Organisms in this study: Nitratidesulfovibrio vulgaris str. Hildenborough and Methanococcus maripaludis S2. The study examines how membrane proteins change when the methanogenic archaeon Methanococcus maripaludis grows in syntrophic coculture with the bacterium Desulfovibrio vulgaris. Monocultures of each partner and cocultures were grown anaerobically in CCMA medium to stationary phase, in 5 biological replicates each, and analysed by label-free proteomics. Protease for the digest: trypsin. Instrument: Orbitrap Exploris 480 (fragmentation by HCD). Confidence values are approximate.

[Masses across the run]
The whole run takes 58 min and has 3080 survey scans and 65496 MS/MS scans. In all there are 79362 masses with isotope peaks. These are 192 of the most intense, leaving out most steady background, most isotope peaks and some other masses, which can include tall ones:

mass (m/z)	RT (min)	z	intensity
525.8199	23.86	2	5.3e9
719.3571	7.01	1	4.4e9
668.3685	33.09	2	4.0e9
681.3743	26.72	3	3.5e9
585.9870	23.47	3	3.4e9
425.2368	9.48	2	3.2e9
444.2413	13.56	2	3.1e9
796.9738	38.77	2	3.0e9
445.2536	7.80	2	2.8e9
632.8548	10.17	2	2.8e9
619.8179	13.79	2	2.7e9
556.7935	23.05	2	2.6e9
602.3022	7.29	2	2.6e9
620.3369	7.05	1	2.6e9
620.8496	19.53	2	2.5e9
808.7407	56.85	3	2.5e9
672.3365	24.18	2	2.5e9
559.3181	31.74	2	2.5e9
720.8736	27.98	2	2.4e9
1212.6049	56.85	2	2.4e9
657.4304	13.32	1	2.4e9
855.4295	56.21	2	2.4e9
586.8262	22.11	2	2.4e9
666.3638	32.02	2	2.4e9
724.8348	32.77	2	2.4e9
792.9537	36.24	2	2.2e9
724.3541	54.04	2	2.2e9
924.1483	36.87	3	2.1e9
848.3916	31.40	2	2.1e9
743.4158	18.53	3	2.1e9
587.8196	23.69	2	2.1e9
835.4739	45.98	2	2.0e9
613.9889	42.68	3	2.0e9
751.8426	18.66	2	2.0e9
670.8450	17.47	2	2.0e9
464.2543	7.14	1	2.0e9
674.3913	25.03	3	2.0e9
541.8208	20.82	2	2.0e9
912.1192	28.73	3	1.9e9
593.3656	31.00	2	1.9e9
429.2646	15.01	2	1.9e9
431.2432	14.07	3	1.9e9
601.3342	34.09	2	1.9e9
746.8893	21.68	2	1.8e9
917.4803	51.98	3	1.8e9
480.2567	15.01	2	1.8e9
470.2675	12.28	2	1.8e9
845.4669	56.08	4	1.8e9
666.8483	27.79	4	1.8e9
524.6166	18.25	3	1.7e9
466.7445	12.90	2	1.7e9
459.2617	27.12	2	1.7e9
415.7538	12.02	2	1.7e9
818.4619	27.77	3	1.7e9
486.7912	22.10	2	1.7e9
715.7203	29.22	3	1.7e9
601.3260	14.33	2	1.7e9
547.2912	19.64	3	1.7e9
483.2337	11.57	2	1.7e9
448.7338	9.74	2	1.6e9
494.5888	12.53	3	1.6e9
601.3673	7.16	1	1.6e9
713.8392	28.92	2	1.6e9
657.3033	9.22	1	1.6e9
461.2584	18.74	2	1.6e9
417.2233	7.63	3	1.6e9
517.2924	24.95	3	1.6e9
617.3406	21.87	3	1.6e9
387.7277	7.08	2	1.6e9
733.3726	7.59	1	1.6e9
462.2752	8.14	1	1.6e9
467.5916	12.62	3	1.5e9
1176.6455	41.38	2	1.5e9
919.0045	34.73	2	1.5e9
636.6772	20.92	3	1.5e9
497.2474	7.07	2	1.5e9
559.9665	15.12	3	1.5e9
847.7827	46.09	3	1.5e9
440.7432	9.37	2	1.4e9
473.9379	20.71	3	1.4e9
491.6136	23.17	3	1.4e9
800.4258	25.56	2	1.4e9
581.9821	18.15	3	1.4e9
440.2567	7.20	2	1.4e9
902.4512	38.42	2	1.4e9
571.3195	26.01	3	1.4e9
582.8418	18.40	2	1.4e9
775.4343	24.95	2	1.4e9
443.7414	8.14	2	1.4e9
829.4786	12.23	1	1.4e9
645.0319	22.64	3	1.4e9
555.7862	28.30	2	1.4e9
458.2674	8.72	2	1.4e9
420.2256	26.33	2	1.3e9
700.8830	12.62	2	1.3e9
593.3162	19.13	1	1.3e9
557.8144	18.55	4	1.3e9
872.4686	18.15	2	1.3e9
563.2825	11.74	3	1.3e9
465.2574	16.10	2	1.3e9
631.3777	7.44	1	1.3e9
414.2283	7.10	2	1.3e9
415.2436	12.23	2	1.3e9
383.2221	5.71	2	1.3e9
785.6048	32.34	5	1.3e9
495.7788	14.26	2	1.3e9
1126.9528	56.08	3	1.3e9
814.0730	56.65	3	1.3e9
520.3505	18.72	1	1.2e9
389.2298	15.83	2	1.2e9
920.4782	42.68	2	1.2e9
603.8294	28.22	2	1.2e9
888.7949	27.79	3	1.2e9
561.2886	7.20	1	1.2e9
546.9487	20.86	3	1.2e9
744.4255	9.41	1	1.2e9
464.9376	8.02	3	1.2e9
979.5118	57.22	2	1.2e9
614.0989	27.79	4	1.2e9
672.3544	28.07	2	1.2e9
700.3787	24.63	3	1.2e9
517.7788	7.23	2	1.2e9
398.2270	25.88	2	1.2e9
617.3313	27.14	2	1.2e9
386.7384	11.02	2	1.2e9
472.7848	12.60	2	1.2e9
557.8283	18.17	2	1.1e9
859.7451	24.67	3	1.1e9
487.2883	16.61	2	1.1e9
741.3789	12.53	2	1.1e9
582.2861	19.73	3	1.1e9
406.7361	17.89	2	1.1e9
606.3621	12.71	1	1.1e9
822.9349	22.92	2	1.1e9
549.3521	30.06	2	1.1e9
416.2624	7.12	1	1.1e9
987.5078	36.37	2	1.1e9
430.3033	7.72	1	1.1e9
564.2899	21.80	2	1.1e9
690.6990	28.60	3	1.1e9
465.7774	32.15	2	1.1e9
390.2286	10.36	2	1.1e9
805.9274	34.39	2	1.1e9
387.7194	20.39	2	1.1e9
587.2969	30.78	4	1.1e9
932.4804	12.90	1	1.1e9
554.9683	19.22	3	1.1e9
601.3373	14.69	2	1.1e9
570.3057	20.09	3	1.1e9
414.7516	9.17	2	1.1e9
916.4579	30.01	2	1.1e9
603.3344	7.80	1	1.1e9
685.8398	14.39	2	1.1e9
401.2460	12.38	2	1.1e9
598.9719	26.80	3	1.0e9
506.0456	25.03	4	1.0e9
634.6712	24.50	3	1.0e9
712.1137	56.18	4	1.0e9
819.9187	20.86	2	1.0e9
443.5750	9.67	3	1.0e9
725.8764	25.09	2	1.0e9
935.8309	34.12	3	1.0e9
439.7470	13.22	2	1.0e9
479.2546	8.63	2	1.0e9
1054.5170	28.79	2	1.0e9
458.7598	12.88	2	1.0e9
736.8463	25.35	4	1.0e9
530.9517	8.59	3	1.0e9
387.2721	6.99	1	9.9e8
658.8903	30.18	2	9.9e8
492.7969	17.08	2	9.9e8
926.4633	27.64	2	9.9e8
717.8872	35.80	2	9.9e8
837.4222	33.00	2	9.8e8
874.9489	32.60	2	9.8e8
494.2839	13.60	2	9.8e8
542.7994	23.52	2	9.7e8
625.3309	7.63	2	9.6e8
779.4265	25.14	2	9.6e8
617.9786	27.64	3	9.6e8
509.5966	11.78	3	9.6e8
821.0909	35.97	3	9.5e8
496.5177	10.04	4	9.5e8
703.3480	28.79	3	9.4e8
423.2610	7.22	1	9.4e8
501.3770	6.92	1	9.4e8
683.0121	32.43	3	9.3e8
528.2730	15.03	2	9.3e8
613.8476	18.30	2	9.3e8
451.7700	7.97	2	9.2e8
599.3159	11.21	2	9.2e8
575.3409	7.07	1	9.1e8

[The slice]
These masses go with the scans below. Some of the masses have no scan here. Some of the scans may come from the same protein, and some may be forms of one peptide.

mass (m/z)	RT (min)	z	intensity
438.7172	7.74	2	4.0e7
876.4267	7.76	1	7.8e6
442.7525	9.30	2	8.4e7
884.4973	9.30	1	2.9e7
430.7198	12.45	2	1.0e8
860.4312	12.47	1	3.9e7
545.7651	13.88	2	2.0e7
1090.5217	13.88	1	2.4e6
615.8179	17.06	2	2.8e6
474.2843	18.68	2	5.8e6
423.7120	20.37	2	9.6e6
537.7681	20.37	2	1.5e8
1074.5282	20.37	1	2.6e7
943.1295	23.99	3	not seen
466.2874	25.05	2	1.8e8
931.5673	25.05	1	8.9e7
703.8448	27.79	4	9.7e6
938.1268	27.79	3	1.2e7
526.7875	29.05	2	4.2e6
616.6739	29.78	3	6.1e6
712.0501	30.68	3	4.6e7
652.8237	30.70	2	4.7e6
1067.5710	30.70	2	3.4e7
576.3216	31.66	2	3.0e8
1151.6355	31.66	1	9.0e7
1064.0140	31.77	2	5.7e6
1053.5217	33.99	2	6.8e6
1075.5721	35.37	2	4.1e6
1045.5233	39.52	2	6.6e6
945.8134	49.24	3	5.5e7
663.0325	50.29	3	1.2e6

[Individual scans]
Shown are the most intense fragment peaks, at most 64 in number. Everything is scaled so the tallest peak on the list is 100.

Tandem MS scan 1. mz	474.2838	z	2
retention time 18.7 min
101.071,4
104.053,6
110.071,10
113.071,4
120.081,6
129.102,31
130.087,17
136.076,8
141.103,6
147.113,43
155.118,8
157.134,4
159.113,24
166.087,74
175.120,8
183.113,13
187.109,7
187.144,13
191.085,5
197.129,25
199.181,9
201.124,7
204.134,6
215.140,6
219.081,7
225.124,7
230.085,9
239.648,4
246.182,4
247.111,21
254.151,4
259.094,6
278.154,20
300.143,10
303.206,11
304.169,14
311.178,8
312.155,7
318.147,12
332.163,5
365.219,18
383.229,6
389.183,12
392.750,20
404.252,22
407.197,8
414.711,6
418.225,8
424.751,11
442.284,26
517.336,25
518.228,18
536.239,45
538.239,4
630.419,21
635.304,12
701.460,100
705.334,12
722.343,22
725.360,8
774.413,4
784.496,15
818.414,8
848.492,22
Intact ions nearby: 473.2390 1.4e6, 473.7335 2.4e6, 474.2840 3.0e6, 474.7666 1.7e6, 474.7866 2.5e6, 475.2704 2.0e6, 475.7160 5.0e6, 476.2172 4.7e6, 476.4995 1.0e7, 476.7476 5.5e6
Ions assigned:
147.113 y1+ +K
246.182 y2+ +V
303.206 y3+ +G
404.252 y4+ +T
517.336 y5+ +I
630.419 y6+ +I
701.460 y7+ +A
848.492 y8+ +M(+15.99)
424.751 y8++
247.111 b2+ +VM(+15.99)
318.147 b3+ +A
129.102 y1-H2O+
130.087 y1-NH3+
784.496 y8-CH4SO+
392.750 y8-CH4SO++
183.113 b2-CH4SO+
254.151 b3-CH4SO+
442.284 precursor-CH4SO++
332.163 int M(+15.99)AI
104.053 immonium M
Candidate peptides:
* VM(+15.99)AIITGVK, high, 99%
Protein: Cell division protein FtsZ (ftsz2, Q6LX52)

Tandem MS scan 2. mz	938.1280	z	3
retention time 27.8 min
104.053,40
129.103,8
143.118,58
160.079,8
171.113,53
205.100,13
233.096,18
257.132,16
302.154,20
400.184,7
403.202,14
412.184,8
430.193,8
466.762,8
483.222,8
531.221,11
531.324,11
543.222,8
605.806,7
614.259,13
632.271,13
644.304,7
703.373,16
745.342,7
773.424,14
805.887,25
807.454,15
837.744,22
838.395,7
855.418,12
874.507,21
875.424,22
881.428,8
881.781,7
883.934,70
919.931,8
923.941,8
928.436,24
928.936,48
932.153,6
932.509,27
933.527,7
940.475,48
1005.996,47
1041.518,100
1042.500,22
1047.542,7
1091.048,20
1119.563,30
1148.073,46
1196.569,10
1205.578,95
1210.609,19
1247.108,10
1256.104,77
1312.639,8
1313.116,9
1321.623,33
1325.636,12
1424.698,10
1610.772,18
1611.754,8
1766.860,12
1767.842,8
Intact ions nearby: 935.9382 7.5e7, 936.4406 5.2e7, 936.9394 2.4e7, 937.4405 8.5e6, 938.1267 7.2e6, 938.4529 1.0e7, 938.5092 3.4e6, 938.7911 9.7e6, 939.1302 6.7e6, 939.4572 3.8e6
Ions assigned:
531.324 y4+
703.373 y6+ +GD
932.509 y8+ +TK
466.762 y8++
1047.542 y9+ +D
1210.609 y10+ +Y
605.806 y10++
1325.636 y11+ +D
1424.698 y12+ +V
1610.772 y14+ +GE
805.887 y14++
855.418 y15++ +V
1766.860 y16+ +G
883.934 y16++
940.475 y17++ +I
1005.996 y18++ +M
1041.518 y19++ +A
1091.048 y20++ +V
1119.563 y21++ +G
1148.073 y22++ +G
1205.578 y23++ +N(+0.98)
1256.104 y24++ +T
837.744 y24+++
1321.623 y25++ +M
171.113 b2+ +AV
302.154 b3+ +M
403.202 b4+ +T
632.271 b7+ +N(+0.98)GG
129.103 y1-H2O+
875.424 y16-NH3++
1196.569 y23-H2O++
1247.108 y24-H2O++
1313.116 y25-NH3++
614.259 b7-H2O+
143.118 a2+
205.100 int MT-CO
233.096 int MT
104.053 immonium M
Candidate peptides:
* AVMTN(+0.98)GGVAMIGVGEVDYDTKGDRVEK, high, 99%
Protein: Cell division protein FtsZ (ftsz2, Q6LX52)

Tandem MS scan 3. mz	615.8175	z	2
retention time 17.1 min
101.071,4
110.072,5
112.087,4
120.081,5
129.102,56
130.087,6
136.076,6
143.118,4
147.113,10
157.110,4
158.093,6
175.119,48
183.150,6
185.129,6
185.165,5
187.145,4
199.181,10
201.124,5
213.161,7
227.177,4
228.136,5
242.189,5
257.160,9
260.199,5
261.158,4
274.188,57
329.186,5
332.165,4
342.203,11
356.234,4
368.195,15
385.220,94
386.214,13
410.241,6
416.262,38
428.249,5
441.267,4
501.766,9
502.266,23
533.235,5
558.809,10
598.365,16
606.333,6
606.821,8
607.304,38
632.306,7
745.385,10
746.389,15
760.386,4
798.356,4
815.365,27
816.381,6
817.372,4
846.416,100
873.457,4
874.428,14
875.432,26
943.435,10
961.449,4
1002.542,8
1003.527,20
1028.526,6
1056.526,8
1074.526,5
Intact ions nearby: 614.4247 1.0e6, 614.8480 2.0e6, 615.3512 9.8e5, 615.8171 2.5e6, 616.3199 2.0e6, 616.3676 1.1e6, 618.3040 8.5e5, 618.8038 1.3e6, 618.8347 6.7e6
Ions assigned:
175.119 y1+ +R
416.262 y4+ +GAI
846.416 y8+
961.449 y9+ +D
1074.526 y10+ +L
385.220 b3+ +RLD
943.435 b9+
1056.526 b10+ +I
157.110 y1-H2O+
158.093 y1-NH3+
368.195 b3-NH3+
1028.526 a10+
607.304 precursor-NH3++
185.129 int AI
112.087 immonium R-NH3
Candidate peptides:
* RLDPSMDGAIR, high, 99%
Protein: Cell division protein FtsZ (ftsz2, Q6LX52)

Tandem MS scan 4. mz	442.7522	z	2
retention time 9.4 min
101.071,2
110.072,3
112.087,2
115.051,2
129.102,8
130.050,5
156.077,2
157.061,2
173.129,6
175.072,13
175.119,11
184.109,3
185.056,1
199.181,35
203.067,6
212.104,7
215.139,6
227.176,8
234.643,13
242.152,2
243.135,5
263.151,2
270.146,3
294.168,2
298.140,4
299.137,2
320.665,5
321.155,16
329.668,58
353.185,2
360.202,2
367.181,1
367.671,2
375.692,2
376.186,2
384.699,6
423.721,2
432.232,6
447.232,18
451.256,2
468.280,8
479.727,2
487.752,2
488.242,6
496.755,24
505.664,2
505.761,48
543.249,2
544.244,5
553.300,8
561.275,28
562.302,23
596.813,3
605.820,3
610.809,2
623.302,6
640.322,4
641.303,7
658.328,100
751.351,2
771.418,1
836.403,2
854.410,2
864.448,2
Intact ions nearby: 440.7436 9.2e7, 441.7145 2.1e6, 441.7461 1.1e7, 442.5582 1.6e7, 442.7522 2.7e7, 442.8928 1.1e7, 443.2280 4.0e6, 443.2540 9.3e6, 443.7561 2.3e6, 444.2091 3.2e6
Ions assigned:
175.119 y1+ +R
360.202 y3+ +AN
447.232 y4+ +S
561.275 y5+ +N
658.328 y6+ +P
329.668 y6++
771.418 y7+ +I
227.176 b2+ +II
544.244 y5-NH3+
640.322 y6-H2O+
641.303 y6-NH3+
320.665 y6-H2O++
321.155 y6-NH3++
199.181 a2+
184.109 int PN-CO
212.104 int PN
299.137 int PNS
112.087 immonium R-NH3
Candidate peptides:
* IIPNSANR, high, 99%
Protein: Cell division protein FtsZ (ftsz2, Q6LX52)

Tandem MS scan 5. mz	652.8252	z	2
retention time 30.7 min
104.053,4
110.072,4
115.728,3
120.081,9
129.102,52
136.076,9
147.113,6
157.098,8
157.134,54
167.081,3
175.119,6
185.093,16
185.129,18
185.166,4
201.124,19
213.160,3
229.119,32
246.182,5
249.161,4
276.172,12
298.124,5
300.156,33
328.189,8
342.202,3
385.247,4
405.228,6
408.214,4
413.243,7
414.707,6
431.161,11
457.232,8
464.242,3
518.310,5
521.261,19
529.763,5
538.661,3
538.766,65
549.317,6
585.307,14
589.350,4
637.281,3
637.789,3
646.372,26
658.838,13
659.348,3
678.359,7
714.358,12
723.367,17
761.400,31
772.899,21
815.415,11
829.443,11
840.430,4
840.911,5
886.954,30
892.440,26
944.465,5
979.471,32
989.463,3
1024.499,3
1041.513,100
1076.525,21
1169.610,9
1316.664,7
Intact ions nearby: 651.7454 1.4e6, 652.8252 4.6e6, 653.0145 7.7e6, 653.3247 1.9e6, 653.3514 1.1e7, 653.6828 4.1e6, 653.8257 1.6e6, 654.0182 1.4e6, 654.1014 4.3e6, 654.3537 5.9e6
Ions assigned:
405.228 y3+ +RVM
518.310 y4+ +I
589.350 y5+ +A
646.372 y6+ +G
761.400 y7+ +D
892.440 y8+ +M
979.471 y9+ +S
1076.525 y10+ +P
538.766 y10++
229.119 b2+ +LD
529.763 y10-H2O++
201.124 a2+
431.161 int DPSM
104.053 immonium M
Candidate peptides:
* LDPSMDGAIRVM, high, 99%
Protein: Cell division protein FtsZ (ftsz2, Q6LX52)

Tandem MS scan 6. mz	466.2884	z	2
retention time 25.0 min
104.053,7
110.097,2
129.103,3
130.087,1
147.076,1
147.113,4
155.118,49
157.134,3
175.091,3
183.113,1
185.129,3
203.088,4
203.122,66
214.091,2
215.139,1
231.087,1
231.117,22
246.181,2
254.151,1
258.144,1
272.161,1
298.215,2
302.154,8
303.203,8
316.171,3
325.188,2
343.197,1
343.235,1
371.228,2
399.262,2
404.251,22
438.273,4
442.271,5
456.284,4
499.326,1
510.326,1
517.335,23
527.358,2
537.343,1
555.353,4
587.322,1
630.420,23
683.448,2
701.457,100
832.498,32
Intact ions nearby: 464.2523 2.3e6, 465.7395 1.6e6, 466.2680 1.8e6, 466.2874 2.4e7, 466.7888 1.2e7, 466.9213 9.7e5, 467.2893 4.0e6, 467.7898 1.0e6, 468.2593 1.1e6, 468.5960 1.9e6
Compared with scan 1, the neutral mass is about 15.99 Da lighter. Shared peaks include that scan's y1+, y2+, y3+, y4+, y5+, y6+ and y7+. Moved by the same mass: scan 1's b2+ to 231.117, b3+ to 302.154, y8+ to 832.498.
Ions assigned:
147.113 y1+ +K
246.181 y2+ +V
303.203 y3+ +G
404.251 y4+ +T
517.335 y5+ +I
630.420 y6+ +I
701.457 y7+ +A
832.498 y8+ +M
231.117 b2+ +VM
302.154 b3+ +A
129.103 y1-H2O+
130.087 y1-NH3+
499.326 y5-H2O+
683.448 y7-H2O+
203.122 a2+
157.134 int AI-CO
185.129 int AI
215.139 int IT
254.151 int ITG-H2O
258.144 int TGV
272.161 int ITG
298.215 int AII
316.171 int MAI
371.228 int ITGV
399.262 int AIIT
104.053 immonium M
Candidate peptides:
* VMAIITGVK, high, 99%
Protein: Cell division protein FtsZ (ftsz2, Q6LX52)

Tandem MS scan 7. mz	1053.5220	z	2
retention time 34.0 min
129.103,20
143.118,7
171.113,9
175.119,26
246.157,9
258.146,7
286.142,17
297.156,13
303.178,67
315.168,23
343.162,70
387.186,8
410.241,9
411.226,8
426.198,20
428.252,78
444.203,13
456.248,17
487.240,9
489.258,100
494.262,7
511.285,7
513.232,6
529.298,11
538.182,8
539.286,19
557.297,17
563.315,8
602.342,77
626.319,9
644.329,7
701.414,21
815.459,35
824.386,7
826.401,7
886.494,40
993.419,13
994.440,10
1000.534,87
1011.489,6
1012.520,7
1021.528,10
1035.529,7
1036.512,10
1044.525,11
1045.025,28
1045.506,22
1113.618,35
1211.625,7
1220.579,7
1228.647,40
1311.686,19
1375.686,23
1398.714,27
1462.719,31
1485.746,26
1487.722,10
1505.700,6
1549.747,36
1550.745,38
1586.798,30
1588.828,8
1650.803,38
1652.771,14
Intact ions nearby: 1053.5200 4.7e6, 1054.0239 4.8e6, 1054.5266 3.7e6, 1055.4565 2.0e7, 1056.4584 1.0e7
Ions assigned:
175.119 y1+ +R
246.157 y2+ +A
303.178 y3+ +G
489.258 y4+ +W
602.342 y5+ +I
701.414 y6+ +V
815.459 y7+ +N
886.494 y8+ +A
1000.534 y9+ +N
1113.618 y10+ +I
1228.647 y11+ +D
1375.686 y12+ +M(+15.99)
1462.719 y13+ +S
1549.747 y14+ +S
1650.803 y15+ +T
171.113 b2+ +IG
286.142 b3+ +D
343.162 b4+ +G
456.248 b5+ +I
557.297 b6+ +T
644.329 b7+ +S
993.419 b10+ +SM(+15.99)D
1211.625 y11-NH3+
1311.686 y12-CH4SO+
1398.714 y13-CH4SO+
1485.746 y14-CH4SO+
1586.798 y15-CH4SO+
539.286 b6-H2O+
626.319 b7-H2O+
143.118 a2+
258.146 a3+
315.168 a4+
428.252 a5+
529.298 a6+
1021.528 precursor-CH4SO++
1044.525 precursor-H2O++
387.186 int DGIT
1045.025 precursor-H2O++ 13C
1550.745 y14+ 13C
Candidate peptides:
* IGDGITSSM(+15.99)DINANVIWGAR, high, 99%
Protein: Cell division protein FtsZ (ftsz2, Q6LX52)

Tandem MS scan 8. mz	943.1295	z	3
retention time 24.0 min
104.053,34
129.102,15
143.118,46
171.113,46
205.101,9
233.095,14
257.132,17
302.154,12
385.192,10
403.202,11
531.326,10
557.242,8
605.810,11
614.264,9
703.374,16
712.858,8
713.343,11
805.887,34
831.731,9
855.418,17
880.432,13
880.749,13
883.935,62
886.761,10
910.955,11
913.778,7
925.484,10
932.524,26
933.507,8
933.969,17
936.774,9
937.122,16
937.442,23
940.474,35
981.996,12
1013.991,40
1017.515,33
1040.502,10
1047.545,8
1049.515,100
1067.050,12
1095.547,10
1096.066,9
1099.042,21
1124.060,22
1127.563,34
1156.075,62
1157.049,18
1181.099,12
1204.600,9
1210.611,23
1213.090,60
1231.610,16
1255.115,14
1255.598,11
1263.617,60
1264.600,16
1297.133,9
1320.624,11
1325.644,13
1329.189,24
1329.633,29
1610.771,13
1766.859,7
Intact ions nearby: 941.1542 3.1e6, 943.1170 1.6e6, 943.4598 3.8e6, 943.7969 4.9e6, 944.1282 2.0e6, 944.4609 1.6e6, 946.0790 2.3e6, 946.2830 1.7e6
Compared with scan 2, this peptide measures about 15.00 Da heavier. Recurring here: that scan's y10++, y11+, y14+, y14++, y15++, y16+, y16++ and y17++. Moved by the same mass, divided by the ion's charge: that scan's y23++ to 1213.090, y24++ to 1263.617.
Ions assigned:
531.326 y4+
703.374 y6+ +GD
932.524 y8+ +TK
1047.545 y9+ +D
1210.611 y10+ +Y
605.810 y10++
1325.644 y11+ +D
712.858 y12++ +V
1610.771 y14+ +GE
805.887 y14++
855.418 y15++ +V
1766.859 y16+ +G
883.935 y16++
940.474 y17++ +I
1013.991 y18++ +M(+15.99)
1049.515 y19++ +A
1099.042 y20++ +V
1127.563 y21++ +G
1156.075 y22++ +G
1213.090 y23++ +N
1263.617 y24++ +T
171.113 b2+ +AV
302.154 b3+ +M
403.202 b4+ +T
129.102 y1-H2O+
981.996 y18-CH4SO++
1017.515 y19-CH4SO++
1040.502 y19-H2O++
1067.050 y20-CH4SO++
1181.099 y23-CH4SO++
1231.610 y24-CH4SO++
1255.115 y24-NH3++
1320.624 y25-NH3++
385.192 b4-H2O+
557.242 b6-NH3+
614.264 b7-NH3+
143.118 a2+
937.122 precursor-H2O+++
937.442 precursor-NH3+++
205.101 int MT-CO
233.095 int MT
104.053 immonium M
Candidate peptides:
* AVMTNGGVAM(+15.99)IGVGEVDYDTKGDRVEK, high, 99%
Protein: Cell division protein FtsZ (ftsz2, Q6LX52)

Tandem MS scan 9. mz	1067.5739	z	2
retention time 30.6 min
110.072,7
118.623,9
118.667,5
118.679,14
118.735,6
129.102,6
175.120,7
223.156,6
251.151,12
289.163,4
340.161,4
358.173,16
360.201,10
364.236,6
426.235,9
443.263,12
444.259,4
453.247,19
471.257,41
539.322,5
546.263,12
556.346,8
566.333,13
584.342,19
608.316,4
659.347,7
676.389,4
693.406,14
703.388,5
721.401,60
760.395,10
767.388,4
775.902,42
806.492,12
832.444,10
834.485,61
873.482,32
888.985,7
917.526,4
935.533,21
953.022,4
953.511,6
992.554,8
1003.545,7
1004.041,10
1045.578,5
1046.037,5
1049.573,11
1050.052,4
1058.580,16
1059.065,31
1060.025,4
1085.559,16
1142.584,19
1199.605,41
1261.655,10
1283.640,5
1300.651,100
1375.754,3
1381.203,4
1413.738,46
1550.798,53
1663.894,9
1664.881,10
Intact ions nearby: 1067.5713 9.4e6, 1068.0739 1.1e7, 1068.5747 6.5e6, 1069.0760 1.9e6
Ions assigned:
175.120 y1+ +R
289.163 y2+ +N
360.201 y3+ +A
546.263 y5+ +GE
659.347 y6+ +L
760.395 y7+ +T
873.482 y8+ +L
1085.559 y10+ +PD
1142.584 y11+ +G
1199.605 y12+ +G
1300.651 y13+ +T
1413.738 y14+ +I
1550.798 y15+ +H
775.902 y15++
1663.894 y16+ +I
832.444 y16++
888.985 y17++ +L
953.022 y19++ +GA
1003.545 y20++ +T
358.173 b5+
471.257 b6+ +L
584.342 b7+ +I
721.401 b8+ +H
834.485 b9+ +I
935.533 b10+ +T
992.554 b11+ +G
1049.573 b12+ +G
1261.655 b14+ +PD
767.388 y15-NH3++
340.161 b5-H2O+
453.247 b6-H2O+
566.333 b7-H2O+
703.388 b8-H2O+
917.526 b10-H2O+
443.263 a6+
556.346 a7+
693.406 a8+
806.492 a9+
1059.065 precursor-NH3++
223.156 int IH-CO
251.151 int IH
364.236 int LIH
110.072 immonium H
1004.041 y20++ 13C
Candidate peptides:
* GATGALIHITGGPDLTLGEANR, high, 99%
Protein: Cell division protein FtsZ (ftsz2, Q6LX52)

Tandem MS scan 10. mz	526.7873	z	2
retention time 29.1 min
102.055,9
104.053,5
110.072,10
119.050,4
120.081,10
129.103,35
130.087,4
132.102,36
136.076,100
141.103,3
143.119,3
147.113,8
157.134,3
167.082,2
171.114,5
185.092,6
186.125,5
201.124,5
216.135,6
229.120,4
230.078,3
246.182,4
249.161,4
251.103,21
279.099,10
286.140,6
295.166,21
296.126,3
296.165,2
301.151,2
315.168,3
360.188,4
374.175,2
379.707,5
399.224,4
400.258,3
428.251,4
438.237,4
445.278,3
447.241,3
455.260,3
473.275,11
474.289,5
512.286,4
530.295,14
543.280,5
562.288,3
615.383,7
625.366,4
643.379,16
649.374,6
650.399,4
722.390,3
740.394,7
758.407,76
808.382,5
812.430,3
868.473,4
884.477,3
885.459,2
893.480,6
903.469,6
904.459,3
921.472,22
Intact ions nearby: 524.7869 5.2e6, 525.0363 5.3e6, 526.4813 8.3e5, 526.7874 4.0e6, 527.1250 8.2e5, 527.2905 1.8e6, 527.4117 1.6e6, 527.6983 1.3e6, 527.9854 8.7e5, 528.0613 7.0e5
Ions assigned:
132.102 y1+ +I
295.166 y2+ +Y
216.135 b2+ +SK
360.188 b4+ +GS
473.275 b5+ +L
530.295 b6+ +G
643.379 b7+ +I
758.407 b8+ +D
379.707 b8++
921.472 b9+ +Y
562.288 y5-H2O+
455.260 b5-H2O+
512.286 b6-H2O+
625.366 b7-H2O+
740.394 b8-H2O+
445.278 a5+
615.383 a7+
893.480 a9+
143.119 int LG-CO
171.114 int LG
186.125 int KG
201.124 int SL
229.120 int ID
251.103 int DY-CO
279.099 int DY
286.140 int GID
315.168 int GSLG
399.224 int LGID
136.076 immonium Y
Candidate peptides:
* SKGSLGIDYI, high, 99%
Protein: Cell division protein FtsZ (ftsz2, Q6LX52)

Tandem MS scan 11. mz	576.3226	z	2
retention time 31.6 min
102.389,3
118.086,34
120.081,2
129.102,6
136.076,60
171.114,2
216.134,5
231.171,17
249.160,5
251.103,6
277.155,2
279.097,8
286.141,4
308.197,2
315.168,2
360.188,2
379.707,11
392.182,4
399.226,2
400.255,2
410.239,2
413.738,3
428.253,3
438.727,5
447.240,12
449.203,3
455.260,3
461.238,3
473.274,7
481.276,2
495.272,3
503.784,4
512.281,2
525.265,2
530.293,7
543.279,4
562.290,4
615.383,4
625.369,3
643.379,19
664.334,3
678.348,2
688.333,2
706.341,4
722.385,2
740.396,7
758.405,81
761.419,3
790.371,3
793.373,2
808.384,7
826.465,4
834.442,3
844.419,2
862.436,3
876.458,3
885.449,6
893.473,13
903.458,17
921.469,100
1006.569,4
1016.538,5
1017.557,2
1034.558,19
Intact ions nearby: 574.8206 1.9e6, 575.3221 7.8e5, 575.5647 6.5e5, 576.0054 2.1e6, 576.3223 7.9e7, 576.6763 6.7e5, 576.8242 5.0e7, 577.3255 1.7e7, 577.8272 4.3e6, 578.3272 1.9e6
Compared with scan 10, this peptide measures about 99.07 Da heavier. Shared peaks include that scan's b2+, b4+, b5+, b6+, b7+, b8+, b8++ and b9+. Shifted by that mass: scan 10's y1+ to 231.171 (y2+ here).
Ions assigned:
118.086 y1+ +V
231.171 y2+ +I
216.134 b2+ +SK
360.188 b4+ +GS
473.274 b5+ +L
530.293 b6+ +G
643.379 b7+ +I
758.405 b8+ +D
379.707 b8++
921.469 b9+ +Y
461.238 b9++
1034.558 b10+ +I
455.260 b5-H2O+
512.281 b6-H2O+
625.369 b7-H2O+
740.396 b8-H2O+
903.458 b9-H2O+
1016.538 b10-H2O+
615.383 a7+
893.473 a9+
171.114 int LG
249.160 int YI-CO
251.103 int DY-CO
277.155 int YI
279.097 int DY
286.141 int GID
315.168 int GSLG
392.182 int IDY
399.226 int LGID
449.203 int GIDY
136.076 immonium Y
Candidate peptides:
* SKGSLGIDYIV, high, 99%
Protein: Cell division protein FtsZ (ftsz2, Q6LX52)

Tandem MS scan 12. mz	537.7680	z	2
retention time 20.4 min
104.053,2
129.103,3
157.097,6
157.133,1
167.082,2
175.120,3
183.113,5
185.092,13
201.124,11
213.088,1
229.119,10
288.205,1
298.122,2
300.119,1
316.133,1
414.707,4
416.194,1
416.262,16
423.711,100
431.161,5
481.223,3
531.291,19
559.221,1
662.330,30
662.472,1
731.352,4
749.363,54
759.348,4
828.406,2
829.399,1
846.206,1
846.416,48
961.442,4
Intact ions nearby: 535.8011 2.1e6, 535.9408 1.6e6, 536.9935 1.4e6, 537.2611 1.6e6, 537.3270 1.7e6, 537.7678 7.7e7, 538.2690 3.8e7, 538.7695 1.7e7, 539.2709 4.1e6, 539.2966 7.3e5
Compared with scan 3, this peptide measures about 156.10 Da lighter. Shared peaks include that scan's y1+, y4+, y8+ and y9+. Moved by the same mass: that scan's b3+ to 229.119 (b2+ here).
Ions assigned:
175.120 y1+ +R
288.205 y2+ +I
416.262 y4+ +GA
531.291 y5+ +D
662.330 y6+ +M
749.363 y7+ +S
846.416 y8+ +P
423.711 y8++
961.442 y9+ +D
481.223 y9++
229.119 b2+ +LD
731.352 y7-H2O+
828.406 y8-H2O+
414.707 y8-H2O++
201.124 a2+
157.097 int PS-CO
167.082 int PS-H2O
185.092 int PS
213.088 int DP
298.122 int PSM-H2O
300.119 int DPS
316.133 int PSM
431.161 int DPSM
559.221 int PSMDGA
104.053 immonium M
Candidate peptides:
* LDPSMDGAIR, high, 99%
Protein: Cell division protein FtsZ (ftsz2, Q6LX52)

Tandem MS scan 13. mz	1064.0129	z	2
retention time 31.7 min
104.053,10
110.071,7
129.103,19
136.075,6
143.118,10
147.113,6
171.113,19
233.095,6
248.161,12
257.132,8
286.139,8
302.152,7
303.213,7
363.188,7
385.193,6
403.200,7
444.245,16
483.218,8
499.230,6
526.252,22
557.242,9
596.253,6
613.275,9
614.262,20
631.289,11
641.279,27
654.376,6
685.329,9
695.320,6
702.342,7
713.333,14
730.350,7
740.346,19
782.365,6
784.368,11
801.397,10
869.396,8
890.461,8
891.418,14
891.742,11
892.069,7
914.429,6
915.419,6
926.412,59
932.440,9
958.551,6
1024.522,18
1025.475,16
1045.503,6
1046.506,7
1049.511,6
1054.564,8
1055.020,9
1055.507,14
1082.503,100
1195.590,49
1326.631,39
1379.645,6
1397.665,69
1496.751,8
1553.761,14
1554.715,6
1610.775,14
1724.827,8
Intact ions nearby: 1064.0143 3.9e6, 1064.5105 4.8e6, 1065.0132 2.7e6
Compared with scan 2, this peptide measures about 685.35 Da lighter. Recurring here: scan 2's b2+, b3+ and b4+.
Ions assigned:
147.113 y1+ +K
248.161 y2+ +T
363.188 y3+ +D
526.252 y4+ +Y
641.279 y5+ +D
740.346 y6+ +V
869.396 y7+ +E
926.412 y8+ +G
1025.475 y9+ +V
1082.503 y10+ +G
1195.590 y11+ +I
1326.631 y12+ +M
1397.665 y13+ +A
1496.751 y14+ +V
1553.761 y15+ +G
1610.775 y16+ +G
1724.827 y17+ +N
171.113 b2+ +AV
302.152 b3+ +M
403.200 b4+ +T
631.289 b7+ +NGG
730.350 b8+ +V
801.397 b9+ +A
932.440 b10+ +M
1045.503 b11+ +I
129.103 y1-H2O+
1379.645 y13-H2O+
385.193 b4-H2O+
499.230 b5-H2O+
557.242 b6-NH3+
613.275 b7-H2O+
614.262 b7-NH3+
713.333 b8-NH3+
784.368 b9-NH3+
914.429 b10-H2O+
915.419 b10-NH3+
143.118 a2+
1055.020 precursor-H2O++
1055.507 precursor-NH3++
233.095 int MT
286.139 int VGE
104.053 immonium M
136.075 immonium Y
1046.506 b11+ 13C
Candidate peptides:
* AVMTNGGVAMIGVGEVDYDTK, high, 99%
Protein: Cell division protein FtsZ (ftsz2, Q6LX52)

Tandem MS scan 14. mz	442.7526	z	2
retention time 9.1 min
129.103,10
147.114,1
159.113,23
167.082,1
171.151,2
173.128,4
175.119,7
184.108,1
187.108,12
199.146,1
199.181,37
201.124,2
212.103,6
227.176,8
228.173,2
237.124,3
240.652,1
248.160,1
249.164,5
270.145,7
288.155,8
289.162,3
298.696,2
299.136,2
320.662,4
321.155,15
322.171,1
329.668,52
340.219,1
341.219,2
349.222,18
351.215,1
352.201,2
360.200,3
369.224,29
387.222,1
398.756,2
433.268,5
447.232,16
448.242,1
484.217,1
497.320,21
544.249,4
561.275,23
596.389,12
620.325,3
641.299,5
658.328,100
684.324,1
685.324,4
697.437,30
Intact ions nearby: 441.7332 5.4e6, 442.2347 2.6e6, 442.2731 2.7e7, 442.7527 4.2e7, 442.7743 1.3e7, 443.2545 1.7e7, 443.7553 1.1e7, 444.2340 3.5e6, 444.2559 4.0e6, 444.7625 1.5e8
The same precursor as scan 4 and at about the same time. Shared peaks include that scan's b2+, y1+, y3+, y4+, y5+, y6+ and y6++.
Ions assigned:
175.119 y1+ +R
289.162 y2+ +N
360.200 y3+ +A
447.232 y4+ +S
561.275 y5+ +N
658.328 y6+ +P
329.668 y6++
227.176 b2+ +II
544.249 y5-NH3+
641.299 y6-NH3+
320.662 y6-H2O++
321.155 y6-NH3++
199.181 a2+
184.108 int PN-CO
212.103 int PN
299.136 int PNS
484.217 int PNSAN
Candidate peptides:
* IIPNSANR, high, 99%
Protein: Cell division protein FtsZ (ftsz2, Q6LX52)
Further peaks fit a co-eluting peptide: SVTVKPPR, charge 2, m/z 442.27; its peaks: b2+ 187.108, b3+ 288.155, y3+ 369.224, b4+ 387.222, y4+ 497.320, y5+ 596.389, y6+ 697.437

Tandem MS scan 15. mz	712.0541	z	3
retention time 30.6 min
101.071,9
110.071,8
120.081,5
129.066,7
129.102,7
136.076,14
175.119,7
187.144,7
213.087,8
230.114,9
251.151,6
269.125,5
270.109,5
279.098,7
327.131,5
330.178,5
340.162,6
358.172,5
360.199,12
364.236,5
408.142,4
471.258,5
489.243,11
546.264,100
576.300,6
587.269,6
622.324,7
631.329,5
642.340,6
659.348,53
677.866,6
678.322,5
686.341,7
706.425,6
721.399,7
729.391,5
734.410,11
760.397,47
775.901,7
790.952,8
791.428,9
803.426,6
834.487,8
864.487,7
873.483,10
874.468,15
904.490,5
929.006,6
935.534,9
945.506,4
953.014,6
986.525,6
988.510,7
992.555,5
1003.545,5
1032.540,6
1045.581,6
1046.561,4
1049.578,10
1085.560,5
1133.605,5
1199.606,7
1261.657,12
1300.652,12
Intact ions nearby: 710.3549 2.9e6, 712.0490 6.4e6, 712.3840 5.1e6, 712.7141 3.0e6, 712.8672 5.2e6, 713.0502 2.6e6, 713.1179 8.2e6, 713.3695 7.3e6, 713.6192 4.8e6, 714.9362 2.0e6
Same neutral mass as scan 9, at another charge and at about the same time. The peaks in common include scan 9's y7+, y8+, y10+, y12+, y13+, y15++, y19++ and y20++.
Ions assigned:
175.119 y1+ +R
360.199 y3+ +AN
489.243 y4+ +E
546.264 y5+ +G
659.348 y6+ +L
330.178 y6++
760.397 y7+ +T
873.483 y8+ +L
988.510 y9+ +D
1085.560 y10+ +P
1199.606 y12+ +GG
1300.652 y13+ +T
775.901 y15++ +HI
953.014 y19++
1003.545 y20++ +T
129.066 b2+ +GA
230.114 b3+ +T
358.172 b5+ +GA
471.258 b6+ +L
721.399 b8+ +IH
834.487 b9+ +I
935.534 b10+ +T
992.555 b11+ +G
1049.578 b12+ +G
1261.657 b14+ +PD
631.329 b14++
269.125 b4-H2O+
340.162 b5-H2O+
622.324 b14-H2O++
729.391 b16-H2O++
101.071 a2+
213.087 int PD
251.151 int IH
270.109 int GPD
327.131 int GGPD
364.236 int LIH
110.071 immonium H
Candidate peptides:
* GATGALIHITGGPDLTLGEANR, fairly high, 90%
Protein: Cell division protein FtsZ (ftsz2, Q6LX52)
Further peaks fit a co-eluting peptide: VSGEDVVVSGANKEFVGQTAANIEQATK, charge 4, m/z 712.87; its peaks: y5+ 576.300, b6+ 587.269, b7+ 686.341, y7+ 803.426, y8+ 874.468, y9+ 945.506

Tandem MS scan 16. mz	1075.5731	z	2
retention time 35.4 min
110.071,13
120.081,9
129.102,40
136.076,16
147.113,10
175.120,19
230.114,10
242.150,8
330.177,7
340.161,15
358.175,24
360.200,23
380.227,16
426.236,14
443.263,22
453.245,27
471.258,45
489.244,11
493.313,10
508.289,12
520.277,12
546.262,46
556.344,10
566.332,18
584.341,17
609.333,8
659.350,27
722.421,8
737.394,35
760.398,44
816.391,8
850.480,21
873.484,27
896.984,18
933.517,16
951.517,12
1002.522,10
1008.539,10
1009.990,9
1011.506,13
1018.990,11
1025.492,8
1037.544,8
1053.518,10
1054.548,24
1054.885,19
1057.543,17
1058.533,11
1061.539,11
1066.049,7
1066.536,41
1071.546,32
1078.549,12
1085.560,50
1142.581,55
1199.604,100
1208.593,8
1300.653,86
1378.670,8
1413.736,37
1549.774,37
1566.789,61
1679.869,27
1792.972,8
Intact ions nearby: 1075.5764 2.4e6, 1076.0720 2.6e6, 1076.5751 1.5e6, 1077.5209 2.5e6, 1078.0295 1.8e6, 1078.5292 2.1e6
Relative to scan 15, this peptide measures about 15.99 Da heavier. Recurring here: scan 15's y4+, y5+, y6+, y7+, y8+, y10+, y12+ and y13+. Shifted by that mass: scan 15's b8+ to 737.394, b9+ to 850.480, b11+ to 1008.539.
Ions assigned:
175.120 y1+ +R
360.200 y3+ +AN
489.244 y4+ +E
546.262 y5+ +G
659.350 y6+ +L
760.398 y7+ +T
873.484 y8+ +L
1085.560 y10+ +PD
1142.581 y11+ +G
1199.604 y12+ +G
1300.653 y13+ +T
1413.736 y14+ +I
1566.789 y15+ +H(+15.99)
1679.869 y16+ +I
1792.972 y17+ +L
896.984 y17++
230.114 b3+ +GAT
358.175 b5+ +GA
471.258 b6+ +L
584.341 b7+ +I
737.394 b8+ +H(+15.99)
850.480 b9+ +I
1008.539 b11+ +TG
1549.774 y15-NH3+
1002.522 y20-H2O++
340.161 b5-H2O+
453.245 b6-H2O+
566.332 b7-H2O+
933.517 b10-H2O+
330.177 a5+
443.263 a6+
556.344 a7+
242.150 int GAL
380.227 int LIH(+15.99)
493.313 int LIH(+15.99)I
110.071 immonium H
Candidate peptides:
* GATGALIH(+15.99)ITGGPDLTLGEANR, fairly high, 90%
Protein: Cell division protein FtsZ (ftsz2, Q6LX52)

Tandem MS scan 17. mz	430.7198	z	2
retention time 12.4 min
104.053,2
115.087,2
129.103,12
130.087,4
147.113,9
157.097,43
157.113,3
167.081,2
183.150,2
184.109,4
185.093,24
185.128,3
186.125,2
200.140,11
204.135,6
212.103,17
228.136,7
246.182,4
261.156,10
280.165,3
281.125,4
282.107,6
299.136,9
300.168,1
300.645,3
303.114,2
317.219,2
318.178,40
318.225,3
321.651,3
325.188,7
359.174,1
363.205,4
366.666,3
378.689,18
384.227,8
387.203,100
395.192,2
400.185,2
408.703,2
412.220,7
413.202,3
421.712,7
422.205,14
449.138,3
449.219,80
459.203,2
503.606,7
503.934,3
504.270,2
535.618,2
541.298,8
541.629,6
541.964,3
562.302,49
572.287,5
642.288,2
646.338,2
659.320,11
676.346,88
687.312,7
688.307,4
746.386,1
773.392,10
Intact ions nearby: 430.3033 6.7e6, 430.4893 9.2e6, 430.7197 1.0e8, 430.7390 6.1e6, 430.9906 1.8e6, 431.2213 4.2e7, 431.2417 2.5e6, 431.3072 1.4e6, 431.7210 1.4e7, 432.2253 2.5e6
Ions assigned:
147.113 y1+ +K
204.135 y2+ +G
261.156 y3+ +G
318.178 y4+ +G
449.219 y5+ +M
562.302 y6+ +I
676.346 y7+ +N
773.392 y8+ +P
387.203 y8++
185.093 b2+ +SP
299.136 b3+ +N
412.220 b4+ +I
129.103 y1-H2O+
130.087 y1-NH3+
186.125 y2-H2O+
300.168 y4-H2O+
659.320 y7-NH3+
378.689 y8-NH3++
167.081 b2-H2O+
281.125 b3-H2O+
282.107 b3-NH3+
395.192 b4-NH3+
157.097 a2+
384.227 a4+
421.712 precursor-H2O++
422.205 precursor-NH3++
184.109 int PN-CO
200.140 int NI-CO
212.103 int PN
228.136 int NI
303.114 int MGGG
325.188 int PNI
359.174 int NIM
104.053 immonium M
Candidate peptides:
* SPNIMGGGK, high, 99%
Protein: Cell division protein FtsZ (ftsz2, Q6LX52)

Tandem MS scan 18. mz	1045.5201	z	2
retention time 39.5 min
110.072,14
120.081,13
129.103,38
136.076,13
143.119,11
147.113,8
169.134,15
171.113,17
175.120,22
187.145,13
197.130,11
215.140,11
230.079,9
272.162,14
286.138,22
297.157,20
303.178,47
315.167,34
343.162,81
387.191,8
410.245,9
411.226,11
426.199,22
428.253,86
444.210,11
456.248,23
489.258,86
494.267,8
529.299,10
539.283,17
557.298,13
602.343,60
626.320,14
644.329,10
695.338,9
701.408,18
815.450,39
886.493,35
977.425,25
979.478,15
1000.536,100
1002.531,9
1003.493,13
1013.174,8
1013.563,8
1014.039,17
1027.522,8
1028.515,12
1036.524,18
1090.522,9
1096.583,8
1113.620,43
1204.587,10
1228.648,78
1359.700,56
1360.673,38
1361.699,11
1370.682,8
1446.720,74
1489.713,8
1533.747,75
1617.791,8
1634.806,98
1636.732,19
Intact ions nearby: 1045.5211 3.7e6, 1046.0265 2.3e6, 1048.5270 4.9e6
Relative to scan 7, this peptide measures about 16.00 Da lighter. Recurring here: scan 7's y4+, y5+, y6+, y7+, y8+, y9+, y10+ and y11+. Shifted by that mass: scan 7's b10+ to 977.425, y12+ to 1359.700, y13+ to 1446.720, y14+ to 1533.747, y15+ to 1634.806.
Ions assigned:
175.120 y1+ +R
303.178 y3+ +GA
489.258 y4+ +W
602.343 y5+ +I
701.408 y6+ +V
815.450 y7+ +N
886.493 y8+ +A
1000.536 y9+ +N
1113.620 y10+ +I
1228.648 y11+ +D
1359.700 y12+ +M
1446.720 y13+ +S
1533.747 y14+ +S
1634.806 y15+ +T
171.113 b2+ +IG
286.138 b3+ +D
343.162 b4+ +G
456.248 b5+ +I
557.298 b6+ +T
644.329 b7+ +S
977.425 b10+ +SMD
1090.522 b11+ +I
1096.583 y10-NH3+
1617.791 y15-NH3+
539.283 b6-H2O+
626.320 b7-H2O+
143.119 a2+
315.167 a4+
428.253 a5+
529.299 a6+
1036.524 precursor-H2O++
187.145 int IT-CO
197.130 int IT-H2O
215.140 int IT
230.079 int GDG
272.162 int GIT
387.191 int DGIT
Candidate peptides:
* IGDGITSSMDINANVIWGAR, high, 99%
Protein: Cell division protein FtsZ (ftsz2, Q6LX52)

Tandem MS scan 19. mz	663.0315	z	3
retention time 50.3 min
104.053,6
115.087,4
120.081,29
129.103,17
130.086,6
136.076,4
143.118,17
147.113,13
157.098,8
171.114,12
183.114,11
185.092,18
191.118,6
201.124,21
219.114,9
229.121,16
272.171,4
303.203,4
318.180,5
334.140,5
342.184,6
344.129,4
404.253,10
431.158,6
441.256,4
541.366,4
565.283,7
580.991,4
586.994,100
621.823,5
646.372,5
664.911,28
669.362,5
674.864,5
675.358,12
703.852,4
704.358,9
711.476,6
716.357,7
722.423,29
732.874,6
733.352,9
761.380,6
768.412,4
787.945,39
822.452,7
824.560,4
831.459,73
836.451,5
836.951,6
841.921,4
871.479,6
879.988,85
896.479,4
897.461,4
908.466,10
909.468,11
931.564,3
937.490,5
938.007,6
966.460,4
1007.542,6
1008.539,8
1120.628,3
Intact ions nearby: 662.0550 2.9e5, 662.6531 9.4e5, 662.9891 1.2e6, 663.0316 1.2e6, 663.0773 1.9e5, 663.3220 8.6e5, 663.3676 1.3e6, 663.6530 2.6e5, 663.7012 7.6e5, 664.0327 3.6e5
Compared with scan 12, the neutral mass is about 912.55 Da heavier. Recurring here: scan 12's b2+. Shifted by that mass, divided by the ion's charge: scan 12's y8++ to 879.988 (y17++ here), y9++ to 937.490 (y18++ here).
Ions assigned:
147.113 y1+ +K
303.203 y3+ +GV
404.253 y4+ +T
931.564 y9+
664.911 y13++
722.423 y14++ +D
787.945 y15++ +M
831.459 y16++ +S
879.988 y17++ +P
586.994 y17+++
937.490 y18++ +D
229.121 b2+ +LD
129.103 y1-H2O+
130.086 y1-NH3+
822.452 y16-H2O++
871.479 y17-NH3++
201.124 a2+
157.098 int GV
185.092 int PS
431.158 int DPSM
104.053 immonium M
Candidate peptides:
* LDPSMDGAIRVMAIITGVK, high, 99%
Protein: Cell division protein FtsZ (ftsz2, Q6LX52)

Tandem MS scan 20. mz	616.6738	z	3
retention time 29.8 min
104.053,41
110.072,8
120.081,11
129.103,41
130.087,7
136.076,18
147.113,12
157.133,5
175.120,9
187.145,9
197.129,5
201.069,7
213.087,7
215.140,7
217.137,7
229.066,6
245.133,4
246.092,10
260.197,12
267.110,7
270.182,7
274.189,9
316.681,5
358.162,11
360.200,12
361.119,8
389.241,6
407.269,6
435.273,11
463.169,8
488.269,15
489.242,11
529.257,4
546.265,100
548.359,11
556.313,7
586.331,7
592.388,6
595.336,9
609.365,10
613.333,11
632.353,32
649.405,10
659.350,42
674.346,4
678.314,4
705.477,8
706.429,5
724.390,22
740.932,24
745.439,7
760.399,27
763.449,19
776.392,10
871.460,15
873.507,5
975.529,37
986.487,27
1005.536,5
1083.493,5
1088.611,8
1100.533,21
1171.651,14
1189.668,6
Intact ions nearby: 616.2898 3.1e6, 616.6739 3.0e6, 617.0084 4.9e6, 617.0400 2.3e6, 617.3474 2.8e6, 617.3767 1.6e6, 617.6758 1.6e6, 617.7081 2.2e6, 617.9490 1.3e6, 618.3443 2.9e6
Relative to scan 9, the neutral mass is about 286.13 Da lighter. Recurring here: that scan's y1+, y3+, y5+, y6+ and y7+. Shifted by that mass: that scan's b8+ to 435.273 (b4+ here), b9+ to 548.359 (b5+ here), b10+ to 649.405 (b6+ here), b11+ to 706.429 (b7+ here), b12+ to 763.449 (b8+ here).
Ions assigned:
175.120 y1+ +R
360.200 y3+ +AN
489.242 y4+ +E
546.265 y5+ +G
659.350 y6+ +L
760.399 y7+ +T
435.273 b4+
548.359 b5+ +I
649.405 b6+ +T
706.429 b7+ +G
763.449 b8+ +G
975.529 b10+ +PD
488.269 b10++
1088.611 b11+ +L
1189.668 b12+ +T
595.336 b12++
745.439 b8-H2O+
1171.651 b12-H2O+
586.331 b12-H2O++
157.133 a2+
187.145 int IT-CO
197.129 int IT-H2O
213.087 int PD
215.140 int IT
110.072 immonium H
Candidate peptides:
* ALIHITGGPDLTLGEANR, high, 99%
Protein: Cell division protein FtsZ (ftsz2, Q6LX52)

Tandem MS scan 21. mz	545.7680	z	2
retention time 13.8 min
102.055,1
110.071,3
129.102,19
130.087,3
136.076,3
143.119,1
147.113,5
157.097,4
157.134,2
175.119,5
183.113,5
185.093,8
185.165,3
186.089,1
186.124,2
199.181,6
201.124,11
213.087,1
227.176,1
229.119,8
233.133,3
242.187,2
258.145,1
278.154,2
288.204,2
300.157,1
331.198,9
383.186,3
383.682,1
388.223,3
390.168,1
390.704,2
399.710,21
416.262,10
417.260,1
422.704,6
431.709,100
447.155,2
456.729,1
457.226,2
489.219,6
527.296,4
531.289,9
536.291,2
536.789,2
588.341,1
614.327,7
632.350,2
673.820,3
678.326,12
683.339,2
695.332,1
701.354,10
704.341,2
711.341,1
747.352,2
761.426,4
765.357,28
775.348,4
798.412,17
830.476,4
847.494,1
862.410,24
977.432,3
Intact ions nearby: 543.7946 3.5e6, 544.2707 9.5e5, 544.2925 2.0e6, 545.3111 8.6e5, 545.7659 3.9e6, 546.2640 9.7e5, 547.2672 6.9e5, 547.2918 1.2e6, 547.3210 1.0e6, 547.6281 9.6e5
Compared with scan 12, the neutral mass is about 16.00 Da heavier. Recurring here: scan 12's b2+, y1+, y2+, y4+ and y5+. Moved by the same mass, divided by the ion's charge: scan 12's y6+ to 678.326, y7+ to 765.357, y8+ to 862.410, y8++ to 431.709, y9+ to 977.432.
Ions assigned:
175.119 y1+ +R
288.204 y2+ +I
416.262 y4+ +GA
531.289 y5+ +D
678.326 y6+ +M(+15.99)
765.357 y7+ +S
383.186 y7++
862.410 y8+ +P
431.709 y8++
977.432 y9+ +D
489.219 y9++
229.119 b2+ +LD
614.327 y6-CH4SO+
747.352 y7-H2O+
798.412 y8-CH4SO+
399.710 y8-CH4SO++
422.704 y8-H2O++
457.226 y9-CH4SO++
201.124 a2+
157.097 int PS-CO
185.093 int PS
213.087 int DP
447.155 int DPSM(+15.99)
Candidate peptides:
* LDPSM(+15.99)DGAIR, high, 99%
Protein: Cell division protein FtsZ (ftsz2, Q6LX52)

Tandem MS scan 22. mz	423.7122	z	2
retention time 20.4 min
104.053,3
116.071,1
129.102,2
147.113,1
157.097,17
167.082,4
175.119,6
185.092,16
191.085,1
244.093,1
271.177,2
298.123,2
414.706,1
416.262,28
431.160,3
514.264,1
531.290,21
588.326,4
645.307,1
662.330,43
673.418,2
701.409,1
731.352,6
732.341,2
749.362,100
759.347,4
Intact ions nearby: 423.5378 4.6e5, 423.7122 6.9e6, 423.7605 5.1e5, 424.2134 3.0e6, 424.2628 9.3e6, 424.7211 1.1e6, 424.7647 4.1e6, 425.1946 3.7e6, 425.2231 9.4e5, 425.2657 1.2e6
Relative to scan 12, the neutral mass is about 228.11 Da lighter. The two peak together, so the shorter may have broken off the longer in the ion source. Recurring here: scan 12's y1+, y4+, y5+, y6+ and y7+.
Ions assigned:
175.119 y1+ +R
416.262 y4+ +GAI
531.290 y5+ +D
662.330 y6+ +M
749.362 y7+ +S
185.092 b2+ +PS
431.160 b4+ +MD
271.177 y2-NH3+
514.264 y5-NH3+
645.307 y6-NH3+
731.352 y7-H2O+
732.341 y7-NH3+
167.082 b2-H2O+
298.123 b3-H2O+
157.097 a2+
414.706 precursor-H2O++
244.093 int DGA
104.053 immonium M
Candidate peptides:
* PSMDGAIR, high, 99%
Protein: Cell division protein FtsZ (ftsz2, Q6LX52)

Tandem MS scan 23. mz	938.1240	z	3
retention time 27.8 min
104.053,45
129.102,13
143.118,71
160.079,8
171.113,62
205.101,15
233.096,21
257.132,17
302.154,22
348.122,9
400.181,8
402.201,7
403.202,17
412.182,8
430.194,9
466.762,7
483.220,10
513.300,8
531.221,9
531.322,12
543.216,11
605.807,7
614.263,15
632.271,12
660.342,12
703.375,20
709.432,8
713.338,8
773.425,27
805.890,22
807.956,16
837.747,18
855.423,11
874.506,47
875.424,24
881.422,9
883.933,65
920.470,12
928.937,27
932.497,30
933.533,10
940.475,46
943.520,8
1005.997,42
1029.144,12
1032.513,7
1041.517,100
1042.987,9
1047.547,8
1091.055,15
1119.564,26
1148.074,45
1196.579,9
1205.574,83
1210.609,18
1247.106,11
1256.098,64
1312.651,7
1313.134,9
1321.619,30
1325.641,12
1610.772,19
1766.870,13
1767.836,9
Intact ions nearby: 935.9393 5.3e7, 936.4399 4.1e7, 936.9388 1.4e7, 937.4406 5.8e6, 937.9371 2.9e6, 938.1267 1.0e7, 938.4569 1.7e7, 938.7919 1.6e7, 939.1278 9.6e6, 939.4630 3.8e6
The same precursor as scan 2 and at about the same time. Recurring here: scan 2's y19++, y20++, y21++, y22++, y23++, y24++, y24+++ and y25++.
Ions assigned:
531.322 y4+
703.375 y6+ +GD
466.762 y8++ +TK
1047.547 y9+ +D
1210.609 y10+ +Y
605.807 y10++
1325.641 y11+ +D
1610.772 y14+ +GEV
805.890 y14++
855.423 y15++ +V
1766.870 y16+ +G
883.933 y16++
940.475 y17++ +I
1005.997 y18++ +M
1041.517 y19++ +A
1091.055 y20++ +V
1119.564 y21++ +G
1148.074 y22++ +G
1205.574 y23++ +N(+0.98)
1256.098 y24++ +T
837.747 y24+++
1321.619 y25++ +M
881.422 y25+++
171.113 b2+ +AV
302.154 b3+ +M
403.202 b4+ +T
632.271 b7+ +N(+0.98)GG
129.102 y1-H2O+
875.424 y16-NH3++
1032.513 y19-H2O++
1196.579 y23-H2O++
1247.106 y24-H2O++
614.263 b7-H2O+
713.338 b8-H2O+
143.118 a2+
205.101 int MT-CO
233.096 int MT
348.122 int MTN(+0.98)
402.201 int DTKG
104.053 immonium M
Candidate peptides:
* AVMTN(+0.98)GGVAMIGVGEVDYDTKGDRVEK, high, 99%
Protein: Cell division protein FtsZ (ftsz2, Q6LX52)

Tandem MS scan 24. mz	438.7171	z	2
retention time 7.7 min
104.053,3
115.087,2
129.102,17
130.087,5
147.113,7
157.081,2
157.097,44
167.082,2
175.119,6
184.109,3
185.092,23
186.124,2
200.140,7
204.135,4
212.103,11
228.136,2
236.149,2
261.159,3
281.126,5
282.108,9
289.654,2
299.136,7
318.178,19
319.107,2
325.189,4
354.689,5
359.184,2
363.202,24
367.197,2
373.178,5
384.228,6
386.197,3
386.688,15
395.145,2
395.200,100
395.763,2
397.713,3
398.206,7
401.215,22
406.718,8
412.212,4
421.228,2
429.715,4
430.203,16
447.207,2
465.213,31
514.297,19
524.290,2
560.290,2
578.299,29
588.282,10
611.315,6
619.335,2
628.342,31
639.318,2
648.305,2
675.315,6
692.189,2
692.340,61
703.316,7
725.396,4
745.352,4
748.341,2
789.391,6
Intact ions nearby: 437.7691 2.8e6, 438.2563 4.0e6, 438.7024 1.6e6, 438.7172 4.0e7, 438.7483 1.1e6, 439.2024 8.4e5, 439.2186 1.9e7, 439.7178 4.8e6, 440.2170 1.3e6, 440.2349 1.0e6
Against scan 17, this peptide measures about 15.99 Da heavier. Recurring here: that scan's b2+, b3+, y1+, y2+, y3+ and y4+. Shifted by that mass, divided by the ion's charge: that scan's y5+ to 465.213, y6+ to 578.299, y7+ to 692.340, y8+ to 789.391, y8++ to 395.200.
Ions assigned:
147.113 y1+ +K
204.135 y2+ +G
261.159 y3+ +G
318.178 y4+ +G
465.213 y5+ +M(+15.99)
578.299 y6+ +I
289.654 y6++
692.340 y7+ +N
789.391 y8+ +P
395.200 y8++
185.092 b2+ +SP
299.136 b3+ +N
129.102 y1-H2O+
130.087 y1-NH3+
186.124 y2-H2O+
401.215 y5-CH4SO+
514.297 y6-CH4SO+
628.342 y7-CH4SO+
675.315 y7-NH3+
725.396 y8-CH4SO+
363.202 y8-CH4SO++
386.688 y8-NH3++
167.082 b2-H2O+
281.126 b3-H2O+
282.108 b3-NH3+
157.097 a2+
406.718 precursor-CH4SO++
429.715 precursor-H2O++
430.203 precursor-NH3++
184.109 int PN-CO
200.140 int NI-CO
212.103 int PN
228.136 int NI
319.107 int M(+15.99)GGG
325.189 int PNI
104.053 immonium M
Candidate peptides:
* SPNIM(+15.99)GGGK, high, 99%
Protein: Cell division protein FtsZ (ftsz2, Q6LX52)

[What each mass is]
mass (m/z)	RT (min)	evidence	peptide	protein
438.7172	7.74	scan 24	SPNIM(+15.99)GGGK	ftsz2
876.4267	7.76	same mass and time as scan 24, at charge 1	SPNIM(+15.99)GGGK	ftsz2
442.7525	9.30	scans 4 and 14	IIPNSANR	ftsz2
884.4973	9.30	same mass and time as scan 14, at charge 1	IIPNSANR	ftsz2
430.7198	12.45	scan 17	SPNIMGGGK	ftsz2
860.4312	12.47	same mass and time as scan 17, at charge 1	SPNIMGGGK	ftsz2
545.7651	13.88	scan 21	LDPSM(+15.99)DGAIR	ftsz2
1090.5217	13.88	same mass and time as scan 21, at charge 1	LDPSM(+15.99)DGAIR	ftsz2
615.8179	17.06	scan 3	RLDPSMDGAIR	ftsz2
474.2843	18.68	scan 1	VM(+15.99)AIITGVK	ftsz2
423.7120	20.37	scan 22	PSMDGAIR	ftsz2
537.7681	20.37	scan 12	LDPSMDGAIR	ftsz2
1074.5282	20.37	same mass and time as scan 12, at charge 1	LDPSMDGAIR	ftsz2
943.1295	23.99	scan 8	AVMTNGGVAM(+15.99)IGVGEVDYDTKGDRVEK	ftsz2
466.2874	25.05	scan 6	VMAIITGVK	ftsz2
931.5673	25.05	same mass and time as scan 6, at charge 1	VMAIITGVK	ftsz2
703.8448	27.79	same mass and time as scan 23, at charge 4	AVMTN(+0.98)GGVAMIGVGEVDYDTKGDRVEK	ftsz2
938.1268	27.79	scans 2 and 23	AVMTN(+0.98)GGVAMIGVGEVDYDTKGDRVEK	ftsz2
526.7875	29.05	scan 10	SKGSLGIDYI	ftsz2
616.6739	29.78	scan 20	ALIHITGGPDLTLGEANR	ftsz2
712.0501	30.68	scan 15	GATGALIHITGGPDLTLGEANR	ftsz2
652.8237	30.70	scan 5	LDPSMDGAIRVM	ftsz2
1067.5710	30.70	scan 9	GATGALIHITGGPDLTLGEANR	ftsz2
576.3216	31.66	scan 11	SKGSLGIDYIV	ftsz2
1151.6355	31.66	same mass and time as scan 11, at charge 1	SKGSLGIDYIV	ftsz2
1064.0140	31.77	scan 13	AVMTNGGVAMIGVGEVDYDTK	ftsz2
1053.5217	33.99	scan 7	IGDGITSSM(+15.99)DINANVIWGAR	ftsz2
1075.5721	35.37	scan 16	GATGALIH(+15.99)ITGGPDLTLGEANR	ftsz2
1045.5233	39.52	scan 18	IGDGITSSMDINANVIWGAR	ftsz2
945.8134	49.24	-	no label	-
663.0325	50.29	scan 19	LDPSMDGAIRVMAIITGVK	ftsz2

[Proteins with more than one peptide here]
- Scans 1, 2, 3, 4, 5, 6, 7, 8, 9, 10, 11, 12, 13, 14, 15, 16, 17, 18, 19, 20, 21, 22, 23 and 24: 15 peptides of Cell division protein FtsZ (ftsz2, Q6LX52). These scans cover residues 230-256, 273-342 and 347-365 of its 365 residues.